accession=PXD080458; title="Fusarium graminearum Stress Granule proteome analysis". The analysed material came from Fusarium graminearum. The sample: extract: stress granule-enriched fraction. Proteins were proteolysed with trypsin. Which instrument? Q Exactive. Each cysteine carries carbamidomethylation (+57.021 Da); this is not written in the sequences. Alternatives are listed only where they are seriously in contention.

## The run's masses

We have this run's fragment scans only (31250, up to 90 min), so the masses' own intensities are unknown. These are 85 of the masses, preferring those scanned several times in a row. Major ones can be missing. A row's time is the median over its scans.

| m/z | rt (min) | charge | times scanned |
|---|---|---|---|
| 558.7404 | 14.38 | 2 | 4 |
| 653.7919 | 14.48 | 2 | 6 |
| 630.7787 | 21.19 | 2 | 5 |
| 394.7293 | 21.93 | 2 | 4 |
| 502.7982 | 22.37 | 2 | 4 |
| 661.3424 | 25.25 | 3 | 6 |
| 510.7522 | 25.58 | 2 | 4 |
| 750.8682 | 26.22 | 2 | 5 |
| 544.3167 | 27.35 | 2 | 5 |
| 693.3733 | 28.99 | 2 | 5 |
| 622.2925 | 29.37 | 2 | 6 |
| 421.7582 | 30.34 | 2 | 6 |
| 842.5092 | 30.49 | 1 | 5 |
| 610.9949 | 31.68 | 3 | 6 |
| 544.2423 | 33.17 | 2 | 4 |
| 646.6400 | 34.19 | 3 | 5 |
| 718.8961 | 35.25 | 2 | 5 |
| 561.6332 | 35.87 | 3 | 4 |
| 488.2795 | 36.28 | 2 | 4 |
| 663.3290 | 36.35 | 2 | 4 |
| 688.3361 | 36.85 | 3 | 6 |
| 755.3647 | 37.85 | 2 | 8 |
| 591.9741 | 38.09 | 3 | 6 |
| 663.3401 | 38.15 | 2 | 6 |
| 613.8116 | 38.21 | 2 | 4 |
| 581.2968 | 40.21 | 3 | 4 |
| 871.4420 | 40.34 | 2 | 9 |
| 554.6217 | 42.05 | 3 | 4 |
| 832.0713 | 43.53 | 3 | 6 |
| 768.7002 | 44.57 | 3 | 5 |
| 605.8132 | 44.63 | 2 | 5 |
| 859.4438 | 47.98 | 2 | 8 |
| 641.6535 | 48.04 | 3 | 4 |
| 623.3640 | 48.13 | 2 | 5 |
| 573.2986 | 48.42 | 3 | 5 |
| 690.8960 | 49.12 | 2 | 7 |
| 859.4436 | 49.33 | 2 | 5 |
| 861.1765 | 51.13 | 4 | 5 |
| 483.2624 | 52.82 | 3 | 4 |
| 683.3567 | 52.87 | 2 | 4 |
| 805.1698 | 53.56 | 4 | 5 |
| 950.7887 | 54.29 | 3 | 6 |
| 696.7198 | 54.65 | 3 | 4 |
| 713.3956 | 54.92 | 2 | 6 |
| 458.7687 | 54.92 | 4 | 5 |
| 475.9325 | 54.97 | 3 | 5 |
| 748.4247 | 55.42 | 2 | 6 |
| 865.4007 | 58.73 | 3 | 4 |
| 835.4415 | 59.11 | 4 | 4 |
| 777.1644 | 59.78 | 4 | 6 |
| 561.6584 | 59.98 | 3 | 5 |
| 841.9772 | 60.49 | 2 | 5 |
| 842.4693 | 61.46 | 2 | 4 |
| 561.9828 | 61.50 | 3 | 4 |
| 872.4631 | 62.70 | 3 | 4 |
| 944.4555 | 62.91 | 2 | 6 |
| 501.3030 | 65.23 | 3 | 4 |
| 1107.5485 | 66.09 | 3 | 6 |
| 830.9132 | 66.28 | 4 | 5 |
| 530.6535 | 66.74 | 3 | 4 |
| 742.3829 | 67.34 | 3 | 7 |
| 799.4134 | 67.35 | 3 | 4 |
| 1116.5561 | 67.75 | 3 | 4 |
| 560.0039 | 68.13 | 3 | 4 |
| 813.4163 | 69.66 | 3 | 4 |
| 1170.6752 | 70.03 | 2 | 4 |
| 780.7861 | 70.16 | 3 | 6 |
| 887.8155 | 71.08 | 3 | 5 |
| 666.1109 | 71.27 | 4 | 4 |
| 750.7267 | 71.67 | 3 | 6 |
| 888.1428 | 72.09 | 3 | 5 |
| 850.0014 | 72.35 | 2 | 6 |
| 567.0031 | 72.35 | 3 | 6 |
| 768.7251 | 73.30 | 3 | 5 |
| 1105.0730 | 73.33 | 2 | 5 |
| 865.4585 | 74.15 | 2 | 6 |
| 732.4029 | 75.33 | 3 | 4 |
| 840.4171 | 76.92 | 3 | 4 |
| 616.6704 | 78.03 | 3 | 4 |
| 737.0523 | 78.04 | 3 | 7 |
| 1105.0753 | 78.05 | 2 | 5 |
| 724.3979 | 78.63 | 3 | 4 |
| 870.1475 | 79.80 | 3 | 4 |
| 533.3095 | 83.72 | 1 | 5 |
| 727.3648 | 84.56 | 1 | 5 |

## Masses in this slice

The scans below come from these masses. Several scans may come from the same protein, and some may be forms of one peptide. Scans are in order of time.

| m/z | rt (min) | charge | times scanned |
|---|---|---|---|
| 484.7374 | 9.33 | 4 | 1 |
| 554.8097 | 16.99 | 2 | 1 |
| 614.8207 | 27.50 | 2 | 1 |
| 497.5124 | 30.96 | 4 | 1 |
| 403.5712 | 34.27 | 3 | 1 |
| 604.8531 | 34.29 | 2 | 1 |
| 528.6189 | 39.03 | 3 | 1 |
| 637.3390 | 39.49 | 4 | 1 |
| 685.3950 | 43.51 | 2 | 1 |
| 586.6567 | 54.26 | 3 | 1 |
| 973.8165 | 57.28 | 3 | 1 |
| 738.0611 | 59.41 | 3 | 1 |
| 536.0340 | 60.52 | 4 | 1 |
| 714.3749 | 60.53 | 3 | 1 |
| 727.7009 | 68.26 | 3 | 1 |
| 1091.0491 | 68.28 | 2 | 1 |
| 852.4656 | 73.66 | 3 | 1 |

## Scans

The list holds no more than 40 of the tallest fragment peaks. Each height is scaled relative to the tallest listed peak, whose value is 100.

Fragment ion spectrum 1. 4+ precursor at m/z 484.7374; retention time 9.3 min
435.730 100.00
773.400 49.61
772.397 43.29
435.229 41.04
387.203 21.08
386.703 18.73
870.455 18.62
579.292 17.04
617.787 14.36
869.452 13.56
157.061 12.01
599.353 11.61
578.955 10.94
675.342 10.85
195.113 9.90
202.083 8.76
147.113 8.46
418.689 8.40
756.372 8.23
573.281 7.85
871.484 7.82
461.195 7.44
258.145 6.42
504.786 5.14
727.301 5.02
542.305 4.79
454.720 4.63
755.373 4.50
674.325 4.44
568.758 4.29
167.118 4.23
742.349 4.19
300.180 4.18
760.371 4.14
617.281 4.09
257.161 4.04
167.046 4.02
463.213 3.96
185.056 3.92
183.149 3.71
Suggested sequence: SNPDRDNEHGSKPLNQK (90%)
Protein: AAA+ ATPase domain-containing protein (MDCFG202_LOCUS409452, A0A9N8RJM5, Gibberella zeae)
Peak annotations: y1 at 147.113 | b2-17 at 185.056 | y3(2+) at 195.113 | b2 at 202.083 | y2-18 at 257.161 | y2-17 at 258.145 | y5(2+) at 300.180 | y9(2+) at 504.786 | y15(3+) at 578.955 | y15(3+) isotope at 579.292 | y5 at 599.353

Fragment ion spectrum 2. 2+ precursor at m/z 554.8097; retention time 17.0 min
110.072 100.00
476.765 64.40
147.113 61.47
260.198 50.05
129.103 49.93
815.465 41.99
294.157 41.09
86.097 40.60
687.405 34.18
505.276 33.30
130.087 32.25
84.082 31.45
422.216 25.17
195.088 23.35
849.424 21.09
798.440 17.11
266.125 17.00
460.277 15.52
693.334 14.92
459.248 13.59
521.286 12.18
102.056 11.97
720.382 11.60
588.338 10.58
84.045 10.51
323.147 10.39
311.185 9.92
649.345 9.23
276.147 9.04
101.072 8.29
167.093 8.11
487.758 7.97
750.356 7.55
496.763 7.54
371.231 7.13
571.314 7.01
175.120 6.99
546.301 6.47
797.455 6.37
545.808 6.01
Suggested sequence: VGHQVQAELK (99%)
Protein: Isopenicillin N synthase-like Fe(2+) 2OG dioxygenase domain-containing protein (FUG_LOCUS540536, A0A4E9EM32, Gibberella zeae)
Peak annotations: Imm-E-18 at 84.045 | Imm-K-17 at 84.082 | Imm-L/I at 86.097 | Imm-Q at 101.072 | Imm-E at 102.056 | Imm-H at 110.072 | a2 at 129.103 | y1-17 at 130.087 | y1 at 147.113 | internal-GH-28 at 167.093 | internal-GH at 195.088 | y2 at 260.198 | internal-HQ at 266.125 | b3-18 at 276.147 | b3 at 294.157 | internal-GHQ at 323.147 | y3-18 at 371.231 | b4 at 422.216 | y4 at 460.277 | y8(2+) at 476.765 | y9-17(2+) at 496.763 | y9(2+) at 505.276 | b5 at 521.286 | p-18(2+) at 545.808 | p-17(2+) at 546.301 | y5-17 at 571.314 | y5 at 588.338 | b6 at 649.345 | y6 at 687.405 | b7 at 720.382 | y7-18 at 797.455 | y7-17 at 798.440 | y7 at 815.465 | b8 at 849.424

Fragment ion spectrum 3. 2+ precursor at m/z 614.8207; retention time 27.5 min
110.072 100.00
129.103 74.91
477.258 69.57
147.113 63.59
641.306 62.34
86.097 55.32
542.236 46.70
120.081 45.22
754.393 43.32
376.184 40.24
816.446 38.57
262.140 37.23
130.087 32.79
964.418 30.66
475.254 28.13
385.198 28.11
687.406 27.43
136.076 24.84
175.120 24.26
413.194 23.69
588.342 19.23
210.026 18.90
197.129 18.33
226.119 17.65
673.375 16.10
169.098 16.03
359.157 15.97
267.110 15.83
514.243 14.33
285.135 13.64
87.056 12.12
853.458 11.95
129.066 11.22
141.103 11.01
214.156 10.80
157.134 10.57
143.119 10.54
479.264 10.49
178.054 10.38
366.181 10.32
Suggested sequence: AGFHEVIVNDK (99%)
Protein: Isopenicillin N synthase-like Fe(2+) 2OG dioxygenase domain-containing protein (FUG_LOCUS540536, A0A4E9EM32, Gibberella zeae)
Peak annotations: Imm-L/I at 86.097 | Imm-N at 87.056 | Imm-H at 110.072 | Imm-F at 120.081 | b2 at 129.066 | y1-18 at 129.103 | y1-17 at 130.087 | y1 at 147.113 | y2 at 262.140 | internal-HE at 267.110 | internal-FH at 285.135 | y3-17 at 359.157 | internal-HEV at 366.181 | y3 at 376.184 | a4 at 385.198 | b4 at 413.194 | y4 at 475.254 | y8(2+) at 477.258 | internal-HEVI at 479.264 | a5 at 514.243 | b5 at 542.236 | y5 at 588.342 | b6 at 641.306 | y6 at 687.406 | b7 at 754.393 | y7 at 816.446 | b8 at 853.458

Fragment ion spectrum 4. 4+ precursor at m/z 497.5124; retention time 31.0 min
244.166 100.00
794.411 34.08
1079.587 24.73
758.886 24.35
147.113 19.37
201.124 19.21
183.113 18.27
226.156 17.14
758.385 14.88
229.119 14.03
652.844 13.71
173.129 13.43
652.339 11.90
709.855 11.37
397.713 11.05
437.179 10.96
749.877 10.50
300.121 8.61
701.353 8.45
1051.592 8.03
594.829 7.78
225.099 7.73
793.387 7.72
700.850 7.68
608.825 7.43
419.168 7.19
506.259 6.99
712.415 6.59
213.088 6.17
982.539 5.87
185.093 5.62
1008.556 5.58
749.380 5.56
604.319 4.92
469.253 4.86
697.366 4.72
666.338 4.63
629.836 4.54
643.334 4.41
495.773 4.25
Suggested sequence: LDPSQRPLDITAHSPDPK (90%)
Protein: Isopenicillin N synthase-like Fe(2+) 2OG dioxygenase domain-containing protein (FUG_LOCUS540536, A0A4E9EM32, Gibberella zeae)
Peak annotations: y1 at 147.113 | a2 at 201.124 | y2-18 at 226.156 | b2 at 229.119 | y2 at 244.166 | internal-DPS at 300.121 | b7(2+) at 397.713 | internal-HSPD at 437.179 | internal-PSQR at 469.253 | b6 at 697.366 | b7 at 794.411

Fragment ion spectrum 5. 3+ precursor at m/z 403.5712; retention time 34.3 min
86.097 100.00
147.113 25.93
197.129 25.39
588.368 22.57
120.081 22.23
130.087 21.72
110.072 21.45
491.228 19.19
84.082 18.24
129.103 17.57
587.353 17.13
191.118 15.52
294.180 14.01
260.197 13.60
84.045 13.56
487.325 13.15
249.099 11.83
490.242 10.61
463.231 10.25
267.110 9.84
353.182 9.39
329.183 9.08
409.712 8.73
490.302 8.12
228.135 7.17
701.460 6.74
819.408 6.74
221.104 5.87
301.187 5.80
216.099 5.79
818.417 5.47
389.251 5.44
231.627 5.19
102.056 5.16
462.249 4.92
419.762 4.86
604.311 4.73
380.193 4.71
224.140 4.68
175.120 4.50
Suggested sequence: QLEHITGGLIK (99%)
Protein: Isopenicillin N synthase-like Fe(2+) 2OG dioxygenase domain-containing protein (FUG_LOCUS540536, A0A4E9EM32, Gibberella zeae)
Peak annotations: Imm-E-18 at 84.045 | Imm-K-17 at 84.082 | Imm-L/I at 86.097 | Imm-E at 102.056 | Imm-H at 110.072 | y1-18 at 129.103 | y1-17 at 130.087 | y1 at 147.113 | internal-TGG at 216.099 | b2-18 at 224.140 | internal-GGL at 228.135 | internal-EH-18 at 249.099 | y2 at 260.197 | internal-EH at 267.110 | internal-ITGG at 329.183 | b3-18 at 353.182 | internal-LEH at 380.193 | b8-18(2+) at 409.712 | y8(2+) at 419.762 | y5 at 487.325 | b4-18 at 490.242 | b4-17 at 491.228 | y6 at 588.368 | b5-17 at 604.311 | y7 at 701.460 | b8-18 at 818.417 | b8-17 at 819.408

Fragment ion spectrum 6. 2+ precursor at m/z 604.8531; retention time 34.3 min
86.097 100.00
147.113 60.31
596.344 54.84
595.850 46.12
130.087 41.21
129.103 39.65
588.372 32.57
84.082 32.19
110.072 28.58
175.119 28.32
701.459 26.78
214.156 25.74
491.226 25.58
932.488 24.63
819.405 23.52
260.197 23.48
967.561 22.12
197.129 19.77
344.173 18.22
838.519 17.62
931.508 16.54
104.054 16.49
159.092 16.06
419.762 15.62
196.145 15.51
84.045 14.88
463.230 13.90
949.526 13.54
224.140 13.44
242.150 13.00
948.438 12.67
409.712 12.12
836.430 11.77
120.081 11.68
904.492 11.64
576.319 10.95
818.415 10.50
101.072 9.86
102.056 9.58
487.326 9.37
The same neutral mass as scan 5, in a different charge state and at about the same time. Shared peaks include that scan's y1, y2, y5, y6, y7 and y8(2+).
Suggested sequence: QLEHITGGLIK (99%)
Protein: Isopenicillin N synthase-like Fe(2+) 2OG dioxygenase domain-containing protein (FUG_LOCUS540536, A0A4E9EM32, Gibberella zeae)
Peak annotations: Imm-E-18 at 84.045 | Imm-K-17 at 84.082 | Imm-L/I at 86.097 | a1 at 101.072 | Imm-E at 102.056 | Imm-H at 110.072 | y1-18 at 129.103 | y1-17 at 130.087 | y1 at 147.113 | a2 at 214.156 | b2-18 at 224.140 | b2 at 242.150 | y2 at 260.197 | b8-18(2+) at 409.712 | y8(2+) at 419.762 | y5 at 487.326 | b4-17 at 491.226 | y6 at 588.372 | p-18(2+) at 595.850 | p-17(2+) at 596.344 | y7 at 701.459 | b8-18 at 818.415 | b8-17 at 819.405 | b8 at 836.430 | y8 at 838.519 | b9-18 at 931.508 | b9-17 at 932.488 | y9 at 967.561

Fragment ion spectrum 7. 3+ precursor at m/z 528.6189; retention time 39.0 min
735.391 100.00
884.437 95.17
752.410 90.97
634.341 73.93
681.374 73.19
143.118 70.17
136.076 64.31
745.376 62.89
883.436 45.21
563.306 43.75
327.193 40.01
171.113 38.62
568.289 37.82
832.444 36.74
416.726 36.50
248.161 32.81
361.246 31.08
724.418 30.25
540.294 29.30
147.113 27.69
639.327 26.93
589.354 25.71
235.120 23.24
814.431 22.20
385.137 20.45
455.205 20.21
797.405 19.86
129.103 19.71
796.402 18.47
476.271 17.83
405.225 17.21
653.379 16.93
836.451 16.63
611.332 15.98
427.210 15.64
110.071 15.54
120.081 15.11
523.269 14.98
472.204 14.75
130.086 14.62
Suggested sequence: YGPHLLAPTASDLTK (99%)
Protein: Isopenicillin N synthase-like Fe(2+) 2OG dioxygenase domain-containing protein (FUG_LOCUS540536, A0A4E9EM32, Gibberella zeae)
Peak annotations: Imm-H at 110.071 | y1-18 at 129.103 | y1-17 at 130.086 | Imm-Y at 136.076 | y1 at 147.113 | internal-PH at 235.120 | y2 at 248.161 | y3 at 361.246 | internal-GPHL at 405.225 | y8(2+) at 416.726 | a4 at 427.210 | b4 at 455.205 | internal-PTASD at 472.204 | y4 at 476.271 | a5 at 540.294 | y5 at 563.306 | b5 at 568.289 | y6 at 634.341 | a6 at 653.379 | b6 at 681.374 | a7 at 724.418 | y7 at 735.391 | b7 at 752.410 | y8-18 at 814.431 | y8 at 832.444

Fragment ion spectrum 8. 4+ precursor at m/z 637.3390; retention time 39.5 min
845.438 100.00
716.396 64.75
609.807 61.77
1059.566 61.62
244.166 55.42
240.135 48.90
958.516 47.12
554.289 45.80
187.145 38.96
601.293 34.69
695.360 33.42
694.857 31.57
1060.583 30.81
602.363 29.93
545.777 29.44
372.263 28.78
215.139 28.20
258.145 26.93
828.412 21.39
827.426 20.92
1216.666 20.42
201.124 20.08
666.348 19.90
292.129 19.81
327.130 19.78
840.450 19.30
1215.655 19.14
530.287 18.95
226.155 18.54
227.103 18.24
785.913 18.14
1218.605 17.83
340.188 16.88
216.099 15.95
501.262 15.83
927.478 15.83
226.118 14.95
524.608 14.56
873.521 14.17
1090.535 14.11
Suggested sequence: KDEKPELSYQIGVTLENTEKPK (99%)
Protein: Isopenicillin N synthase-like Fe(2+) 2OG dioxygenase domain-containing protein (FUG_LOCUS540536, A0A4E9EM32, Gibberella zeae)
Peak annotations: internal-TL-28 at 187.145 | internal-LS at 201.124 | internal-TL at 215.139 | internal-NT at 216.099 | b2-18 at 226.118 | y2-18 at 226.155 | b2-17 at 227.103 | internal-EK-18 at 240.135 | y2 at 244.166 | internal-EK at 258.145 | internal-YQ at 292.129 | internal-PEL at 340.188 | y3 at 372.263 | b4 at 501.262 | y9(2+) at 530.287 | b9(2+) at 545.777 | b10-17(2+) at 601.293 | b10(2+) at 609.807 | b11(2+) at 666.348 | b12(2+) at 694.857 | b12(2+) isotope at 695.360 | y6 at 716.396 | b14-18(2+) at 785.913 | y7-18 at 827.426 | y7-17 at 828.412 | b7 at 840.450 | y7 at 845.438 | b8 at 927.478 | y8 at 958.516 | y9 at 1059.566 | b9 at 1090.535 | y11 at 1215.655 | y11 isotope at 1216.666 | b10 at 1218.605

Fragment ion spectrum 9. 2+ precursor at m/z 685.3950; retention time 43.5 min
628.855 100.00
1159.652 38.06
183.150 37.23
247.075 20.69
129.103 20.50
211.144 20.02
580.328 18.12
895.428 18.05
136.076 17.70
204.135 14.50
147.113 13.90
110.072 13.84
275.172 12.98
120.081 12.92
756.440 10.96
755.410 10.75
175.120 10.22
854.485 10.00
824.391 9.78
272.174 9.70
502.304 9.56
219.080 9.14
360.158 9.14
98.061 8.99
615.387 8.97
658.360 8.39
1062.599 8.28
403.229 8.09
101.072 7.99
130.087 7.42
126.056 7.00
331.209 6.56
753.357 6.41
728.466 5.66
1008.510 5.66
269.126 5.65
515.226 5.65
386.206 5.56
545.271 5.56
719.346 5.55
Suggested sequence: IPPGNYLLVQAGK (99%)
Protein: Isopenicillin N synthase-like Fe(2+) 2OG dioxygenase domain-containing protein (FUG_LOCUS540536, A0A4E9EM32, Gibberella zeae)
Peak annotations: Imm-Q at 101.072 | y1-18 at 129.103 | y1-17 at 130.087 | Imm-Y at 136.076 | y1 at 147.113 | a2 at 183.150 | y2 at 204.135 | b2 at 211.144 | internal-PGN at 269.126 | y3 at 275.172 | y4-17 at 386.206 | y4 at 403.229 | y5 at 502.304 | internal-PGNYL at 545.271 | y11(2+) at 580.328 | y6 at 615.387 | y12(2+) at 628.855 | internal-PGNYLL at 658.360 | y7 at 728.466 | b7 at 755.410 | y10 at 1062.599 | y11 at 1159.652
Probably co-isolated: DMLIAAYTNEAR, 2+, precursor 684.33. Ions: y1 at 175.120 | b2 at 247.075 | b3 at 360.158 | y6 at 753.357 | y7 at 824.391 | y8 at 895.428 | y9 at 1008.510

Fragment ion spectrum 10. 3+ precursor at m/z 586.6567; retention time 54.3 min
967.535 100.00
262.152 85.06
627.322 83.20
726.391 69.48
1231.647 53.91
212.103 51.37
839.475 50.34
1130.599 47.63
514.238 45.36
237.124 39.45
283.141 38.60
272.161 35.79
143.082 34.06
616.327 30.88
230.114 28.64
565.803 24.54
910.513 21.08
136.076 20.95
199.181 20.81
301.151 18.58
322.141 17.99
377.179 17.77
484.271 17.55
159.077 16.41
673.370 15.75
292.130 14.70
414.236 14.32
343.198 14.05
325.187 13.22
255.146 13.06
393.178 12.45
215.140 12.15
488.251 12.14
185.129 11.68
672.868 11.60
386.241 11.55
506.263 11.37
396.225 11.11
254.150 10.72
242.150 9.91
Suggested sequence: AASALITYGALVLHDSR (99%)
Protein: Isopenicillin N synthase-like Fe(2+) 2OG dioxygenase domain-containing protein (FUG_LOCUS540536, A0A4E9EM32, Gibberella zeae)
Peak annotations: Imm-Y at 136.076 | b2 at 143.082 | internal-AS at 159.077 | internal-AL at 185.129 | b3-18 at 212.103 | internal-IT at 215.140 | b3 at 230.114 | internal-GAL at 242.150 | internal-SAL-18 at 254.150 | y2 at 262.152 | internal-SAL at 272.161 | b4-18 at 283.141 | internal-YGA at 292.130 | b4 at 301.151 | internal-TYG at 322.141 | internal-ASAL at 343.198 | y3 at 377.179 | a5 at 386.241 | internal-TYGA at 393.178 | b5-18 at 396.225 | b5 at 414.236 | y9(2+) at 484.271 | y4 at 514.238 | y10(2+) at 565.803 | y11(2+) at 616.327 | y5 at 627.322 | y12(2+) at 672.868 | y12(2+) isotope at 673.370 | y6 at 726.391 | y7 at 839.475 | y8 at 910.513 | y9 at 967.535 | y10 at 1130.599 | y11 at 1231.647

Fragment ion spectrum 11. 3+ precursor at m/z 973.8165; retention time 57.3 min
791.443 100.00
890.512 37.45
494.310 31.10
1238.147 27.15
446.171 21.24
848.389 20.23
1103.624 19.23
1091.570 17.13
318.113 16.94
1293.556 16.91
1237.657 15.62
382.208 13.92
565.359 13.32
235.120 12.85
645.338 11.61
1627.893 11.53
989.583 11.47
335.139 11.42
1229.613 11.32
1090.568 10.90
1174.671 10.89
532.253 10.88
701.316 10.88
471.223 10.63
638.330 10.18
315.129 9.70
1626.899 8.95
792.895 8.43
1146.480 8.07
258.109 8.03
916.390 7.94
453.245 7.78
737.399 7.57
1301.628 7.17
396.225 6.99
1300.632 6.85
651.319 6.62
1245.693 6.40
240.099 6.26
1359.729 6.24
Suggested sequence: MGEQPPFETEFPGLNAANVVPEAPHIK (99%)
Protein: Isopenicillin N synthase-like Fe(2+) 2OG dioxygenase domain-containing protein (FUG_LOCUS540536, A0A4E9EM32, Gibberella zeae)
Peak annotations: internal-PH at 235.120 | internal-EQ-18 at 240.099 | internal-EQ at 258.109 | internal-GEQ at 315.129 | b3 at 318.113 | internal-PGLN at 382.208 | y7(2+) at 396.225 | b4 at 446.171 | internal-PGLNA at 453.245 | internal-PPFE at 471.223 | y4 at 494.310 | internal-PEAPH at 532.253 | internal-PEAPHI at 645.338 | internal-PPFETE at 701.316 | y7 at 791.443 | y8 at 890.512 | b8 at 916.390 | y9 at 989.583 | y10 at 1103.624 | b10 at 1146.480 | y11 at 1174.671 | y12 at 1245.693 | b11 at 1293.556 | y13 at 1359.729 | y16 at 1626.899 | y16 isotope at 1627.893

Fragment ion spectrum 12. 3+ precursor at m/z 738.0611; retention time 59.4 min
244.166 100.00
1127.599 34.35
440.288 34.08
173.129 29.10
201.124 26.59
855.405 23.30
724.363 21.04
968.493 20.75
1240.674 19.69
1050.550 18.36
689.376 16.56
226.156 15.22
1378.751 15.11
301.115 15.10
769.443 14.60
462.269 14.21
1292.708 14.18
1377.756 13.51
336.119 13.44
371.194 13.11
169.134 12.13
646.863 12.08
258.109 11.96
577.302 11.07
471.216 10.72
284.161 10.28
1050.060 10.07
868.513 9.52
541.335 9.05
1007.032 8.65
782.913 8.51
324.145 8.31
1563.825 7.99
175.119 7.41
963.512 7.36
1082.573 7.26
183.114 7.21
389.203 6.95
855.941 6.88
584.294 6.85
Suggested sequence: ISSTLFWHLGSDVDLTPVPK (99%)
Protein: Isopenicillin N synthase-like Fe(2+) 2OG dioxygenase domain-containing protein (FUG_LOCUS540536, A0A4E9EM32, Gibberella zeae)
Peak annotations: a2 at 173.129 | b2-18 at 183.114 | b2 at 201.124 | y2-18 at 226.156 | y2 at 244.166 | internal-WH at 324.145 | b4-18 at 371.194 | b4 at 389.203 | y4 at 440.288 | internal-FWH at 471.216 | y5 at 541.335 | y13(2+) at 689.376 | y7 at 769.443 | y15(2+) at 855.941 | y8 at 868.513 | y19(2+) at 1050.060 | y11 at 1127.599 | y12 at 1240.674 | y13 at 1377.756 | y13 isotope at 1378.751 | y14 at 1563.825

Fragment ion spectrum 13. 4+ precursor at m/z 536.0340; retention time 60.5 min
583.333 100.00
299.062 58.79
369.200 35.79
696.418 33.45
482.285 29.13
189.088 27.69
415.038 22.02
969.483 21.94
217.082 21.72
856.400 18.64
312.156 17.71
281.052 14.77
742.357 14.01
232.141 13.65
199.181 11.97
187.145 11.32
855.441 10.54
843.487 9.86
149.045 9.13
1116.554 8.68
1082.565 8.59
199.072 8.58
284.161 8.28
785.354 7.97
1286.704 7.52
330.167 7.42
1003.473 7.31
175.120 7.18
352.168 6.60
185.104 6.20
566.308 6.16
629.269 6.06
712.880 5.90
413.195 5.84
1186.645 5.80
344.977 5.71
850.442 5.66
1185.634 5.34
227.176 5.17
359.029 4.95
Suggested sequence: DTILAGFHTDLNFLTIHGR (99%)
Protein: Isopenicillin N synthase-like Fe(2+) 2OG dioxygenase domain-containing protein (FUG_LOCUS540536, A0A4E9EM32, Gibberella zeae)
Peak annotations: y1 at 175.120 | y3(2+) at 185.104 | a2 at 189.088 | b2-18 at 199.072 | internal-IL-28 at 199.181 | b2 at 217.082 | internal-IL at 227.176 | y2 at 232.141 | b3-18 at 312.156 | b3 at 330.167 | y3 at 369.200 | internal-AGFH at 413.195 | y4 at 482.285 | y5-17 at 566.308 | y5 at 583.333 | y6 at 696.418 | y7 at 843.487 | b8 at 855.441 | y10 at 1185.634 | y10 isotope at 1186.645

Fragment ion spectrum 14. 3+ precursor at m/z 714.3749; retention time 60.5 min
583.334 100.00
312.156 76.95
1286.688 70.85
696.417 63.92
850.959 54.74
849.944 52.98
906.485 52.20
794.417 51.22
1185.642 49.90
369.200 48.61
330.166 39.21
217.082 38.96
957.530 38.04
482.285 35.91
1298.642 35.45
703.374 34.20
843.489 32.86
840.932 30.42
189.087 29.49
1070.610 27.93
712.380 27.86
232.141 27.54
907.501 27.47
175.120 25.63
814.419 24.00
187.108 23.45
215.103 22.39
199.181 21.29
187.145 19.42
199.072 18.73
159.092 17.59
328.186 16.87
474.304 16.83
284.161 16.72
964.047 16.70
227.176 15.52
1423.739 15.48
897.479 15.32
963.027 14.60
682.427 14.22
The same neutral mass as scan 13, at another charge and at about the same time. Recurring here: scan 13's y1, y2, y3, y4, y5, y6, y7 and y10.
Suggested sequence: DTILAGFHTDLNFLTIHGR (99%)
Protein: Isopenicillin N synthase-like Fe(2+) 2OG dioxygenase domain-containing protein (FUG_LOCUS540536, A0A4E9EM32, Gibberella zeae)
Peak annotations: y1 at 175.120 | a2 at 189.087 | b2-18 at 199.072 | internal-IL-28 at 199.181 | b2 at 217.082 | internal-IL at 227.176 | y2 at 232.141 | b3-18 at 312.156 | b3 at 330.166 | y3 at 369.200 | y4 at 482.285 | y5 at 583.334 | y6 at 696.417 | y12-18(2+) at 703.374 | y12(2+) at 712.380 | y14(2+) at 814.419 | y15-18(2+) at 840.932 | y7 at 843.489 | y15(2+) at 849.944 | y16-18(2+) at 897.479 | y16(2+) at 906.485 | y8 at 957.530 | y17(2+) at 963.027 | y9 at 1070.610 | y10 at 1185.642 | y11 at 1286.688 | b12 at 1298.642 | y12 at 1423.739

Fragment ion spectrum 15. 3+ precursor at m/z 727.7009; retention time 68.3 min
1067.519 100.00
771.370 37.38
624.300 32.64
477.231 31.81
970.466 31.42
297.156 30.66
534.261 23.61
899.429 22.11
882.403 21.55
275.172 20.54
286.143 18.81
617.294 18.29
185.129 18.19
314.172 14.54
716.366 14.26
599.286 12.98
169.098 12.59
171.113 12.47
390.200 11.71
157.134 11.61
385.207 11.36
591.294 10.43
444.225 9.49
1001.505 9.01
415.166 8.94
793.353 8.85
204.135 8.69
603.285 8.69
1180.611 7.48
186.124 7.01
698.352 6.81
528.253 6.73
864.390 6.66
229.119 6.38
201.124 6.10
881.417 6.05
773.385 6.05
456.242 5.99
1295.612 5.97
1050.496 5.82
Suggested sequence: LAEMTAVGLDLPAQFFSDAGK (99%)
Protein: Isopenicillin N synthase-like Fe(2+) 2OG dioxygenase domain-containing protein (FUG_LOCUS540536, A0A4E9EM32, Gibberella zeae)
Peak annotations: a2 at 157.134 | internal-PA at 169.098 | internal-AV at 171.113 | b2 at 185.129 | y2-18 at 186.124 | internal-LD-28 at 201.124 | y2 at 204.135 | internal-LD at 229.119 | y3 at 275.172 | internal-GLD at 286.143 | internal-PAQ at 297.156 | b3 at 314.172 | internal-VGLD at 385.207 | y4 at 390.200 | internal-PAQF at 444.225 | y5 at 477.231 | b5-18 at 528.253 | y10(2+) at 534.261 | internal-PAQFF at 591.294 | b6-18 at 599.286 | b6 at 617.294 | y6 at 624.300 | b7-18 at 698.352 | b7 at 716.366 | y7 at 771.370 | b8 at 773.385 | y8-18 at 881.417 | y8-17 at 882.403 | y8 at 899.429 | y9 at 970.466 | b10 at 1001.505 | y10-17 at 1050.496 | y10 at 1067.519 | y11 at 1180.611

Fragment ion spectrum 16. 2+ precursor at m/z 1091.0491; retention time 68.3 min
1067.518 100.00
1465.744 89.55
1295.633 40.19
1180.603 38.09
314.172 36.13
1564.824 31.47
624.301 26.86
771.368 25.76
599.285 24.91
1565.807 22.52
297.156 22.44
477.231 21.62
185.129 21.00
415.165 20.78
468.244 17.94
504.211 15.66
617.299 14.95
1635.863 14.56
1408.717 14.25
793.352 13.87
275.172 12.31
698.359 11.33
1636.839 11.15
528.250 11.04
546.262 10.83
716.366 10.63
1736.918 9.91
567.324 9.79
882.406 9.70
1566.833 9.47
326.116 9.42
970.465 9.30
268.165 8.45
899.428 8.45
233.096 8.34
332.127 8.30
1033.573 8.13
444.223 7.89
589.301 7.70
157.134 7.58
Same neutral mass as scan 15, in a different charge state and at about the same time. The peaks in common include that scan's y3, y5, y6, y7, y8, y9, y10 and y11.
Suggested sequence: LAEMTAVGLDLPAQFFSDAGK (99%)
Protein: Isopenicillin N synthase-like Fe(2+) 2OG dioxygenase domain-containing protein (FUG_LOCUS540536, A0A4E9EM32, Gibberella zeae)
Peak annotations: a2 at 157.134 | b2 at 185.129 | internal-MT at 233.096 | y3 at 275.172 | internal-PAQ at 297.156 | b3 at 314.172 | internal-AEM at 332.127 | internal-PAQF at 444.223 | y5 at 477.231 | b5-18 at 528.250 | b5 at 546.262 | a6 at 589.301 | b6-18 at 599.285 | b6 at 617.299 | y6 at 624.301 | b7-18 at 698.359 | b7 at 716.366 | y7 at 771.368 | y8-17 at 882.406 | y8 at 899.428 | y9 at 970.465 | y10 at 1067.518 | y11 at 1180.603 | y12 at 1295.633 | y13 at 1408.717 | y14 at 1465.744

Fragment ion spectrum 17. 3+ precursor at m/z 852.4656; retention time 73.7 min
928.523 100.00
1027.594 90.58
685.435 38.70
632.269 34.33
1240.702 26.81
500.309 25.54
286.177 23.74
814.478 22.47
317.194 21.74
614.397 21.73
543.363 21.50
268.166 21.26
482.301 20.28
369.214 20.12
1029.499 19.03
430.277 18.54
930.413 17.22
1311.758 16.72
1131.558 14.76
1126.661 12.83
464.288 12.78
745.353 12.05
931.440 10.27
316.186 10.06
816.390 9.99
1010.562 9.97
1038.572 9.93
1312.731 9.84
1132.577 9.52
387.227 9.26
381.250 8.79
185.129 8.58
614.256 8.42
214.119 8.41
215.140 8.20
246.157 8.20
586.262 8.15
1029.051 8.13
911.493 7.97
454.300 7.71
Suggested sequence: LATLTPGFSGADIANVVNEAALIAAR (99%)
Protein: AAA+ ATPase domain-containing protein (MDCFG202_LOCUS409452, A0A9N8RJM5, Gibberella zeae)
Peak annotations: b2 at 185.129 | internal-NV at 214.119 | internal-TL at 215.140 | y2 at 246.157 | b3-18 at 268.166 | b3 at 286.177 | internal-TLT at 316.186 | y3 at 317.194 | internal-LTPG at 369.214 | b4-18 at 381.250 | internal-ATLT at 387.227 | y4 at 430.277 | b5-18 at 482.301 | b5 at 500.309 | y5 at 543.363 | y6 at 614.397 | y7 at 685.435 | y8 at 814.478 | y9-17 at 911.493 | y9 at 928.523 | y10-17 at 1010.562 | y10 at 1027.594 | y11 at 1126.661 | b12 at 1131.558 | y12 at 1240.702 | y13 at 1311.758

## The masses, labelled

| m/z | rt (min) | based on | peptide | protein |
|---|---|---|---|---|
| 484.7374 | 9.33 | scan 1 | SNPDRDNEHGSKPLNQK | AAA+ ATPase domain-containing protein (A0A9N8RJM5) |
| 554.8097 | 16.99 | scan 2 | VGHQVQAELK | Isopenicillin N synthase-like Fe(2+) 2OG dioxygenase domain-containing protein (A0A4E9EM32) |
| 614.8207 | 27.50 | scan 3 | AGFHEVIVNDK | Isopenicillin N synthase-like Fe(2+) 2OG dioxygenase domain-containing protein (A0A4E9EM32) |
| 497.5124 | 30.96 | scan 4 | LDPSQRPLDITAHSPDPK | Isopenicillin N synthase-like Fe(2+) 2OG dioxygenase domain-containing protein (A0A4E9EM32) |
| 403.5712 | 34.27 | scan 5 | QLEHITGGLIK | Isopenicillin N synthase-like Fe(2+) 2OG dioxygenase domain-containing protein (A0A4E9EM32) |
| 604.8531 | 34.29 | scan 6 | QLEHITGGLIK | Isopenicillin N synthase-like Fe(2+) 2OG dioxygenase domain-containing protein (A0A4E9EM32) |
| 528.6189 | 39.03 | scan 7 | YGPHLLAPTASDLTK | Isopenicillin N synthase-like Fe(2+) 2OG dioxygenase domain-containing protein (A0A4E9EM32) |
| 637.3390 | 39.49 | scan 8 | KDEKPELSYQIGVTLENTEKPK | Isopenicillin N synthase-like Fe(2+) 2OG dioxygenase domain-containing protein (A0A4E9EM32) |
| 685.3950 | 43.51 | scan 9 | IPPGNYLLVQAGK | Isopenicillin N synthase-like Fe(2+) 2OG dioxygenase domain-containing protein (A0A4E9EM32) |
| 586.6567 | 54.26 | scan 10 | AASALITYGALVLHDSR | Isopenicillin N synthase-like Fe(2+) 2OG dioxygenase domain-containing protein (A0A4E9EM32) |
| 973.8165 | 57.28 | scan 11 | MGEQPPFETEFPGLNAANVVPEAPHIK | Isopenicillin N synthase-like Fe(2+) 2OG dioxygenase domain-containing protein (A0A4E9EM32) |
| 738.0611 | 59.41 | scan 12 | ISSTLFWHLGSDVDLTPVPK | Isopenicillin N synthase-like Fe(2+) 2OG dioxygenase domain-containing protein (A0A4E9EM32) |
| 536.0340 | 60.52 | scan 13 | DTILAGFHTDLNFLTIHGR | Isopenicillin N synthase-like Fe(2+) 2OG dioxygenase domain-containing protein (A0A4E9EM32) |
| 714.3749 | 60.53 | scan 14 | DTILAGFHTDLNFLTIHGR | Isopenicillin N synthase-like Fe(2+) 2OG dioxygenase domain-containing protein (A0A4E9EM32) |
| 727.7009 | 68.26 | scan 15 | LAEMTAVGLDLPAQFFSDAGK | Isopenicillin N synthase-like Fe(2+) 2OG dioxygenase domain-containing protein (A0A4E9EM32) |
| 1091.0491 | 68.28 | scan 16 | LAEMTAVGLDLPAQFFSDAGK | Isopenicillin N synthase-like Fe(2+) 2OG dioxygenase domain-containing protein (A0A4E9EM32) |
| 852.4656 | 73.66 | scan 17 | LATLTPGFSGADIANVVNEAALIAAR | AAA+ ATPase domain-containing protein (A0A9N8RJM5) |

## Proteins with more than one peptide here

- Scans 1 and 17: 2 peptides of AAA+ ATPase domain-containing protein (MDCFG202_LOCUS409452, A0A9N8RJM5, Gibberella zeae). These scans cover residues 64-80 and 603-628 of its 885 residues.
- Scans 2, 3, 4, 5, 6, 7, 8, 9, 10, 11, 12, 13, 14, 15 and 16: 12 peptides of Isopenicillin N synthase-like Fe(2+) 2OG dioxygenase domain-containing protein (FUG_LOCUS540536, A0A4E9EM32, Gibberella zeae). These scans cover residues 37-53, 79-100, 114-131, 138-164, 185-220, 225-243, 264-298, 318-337 and 367-376 of its 382 residues.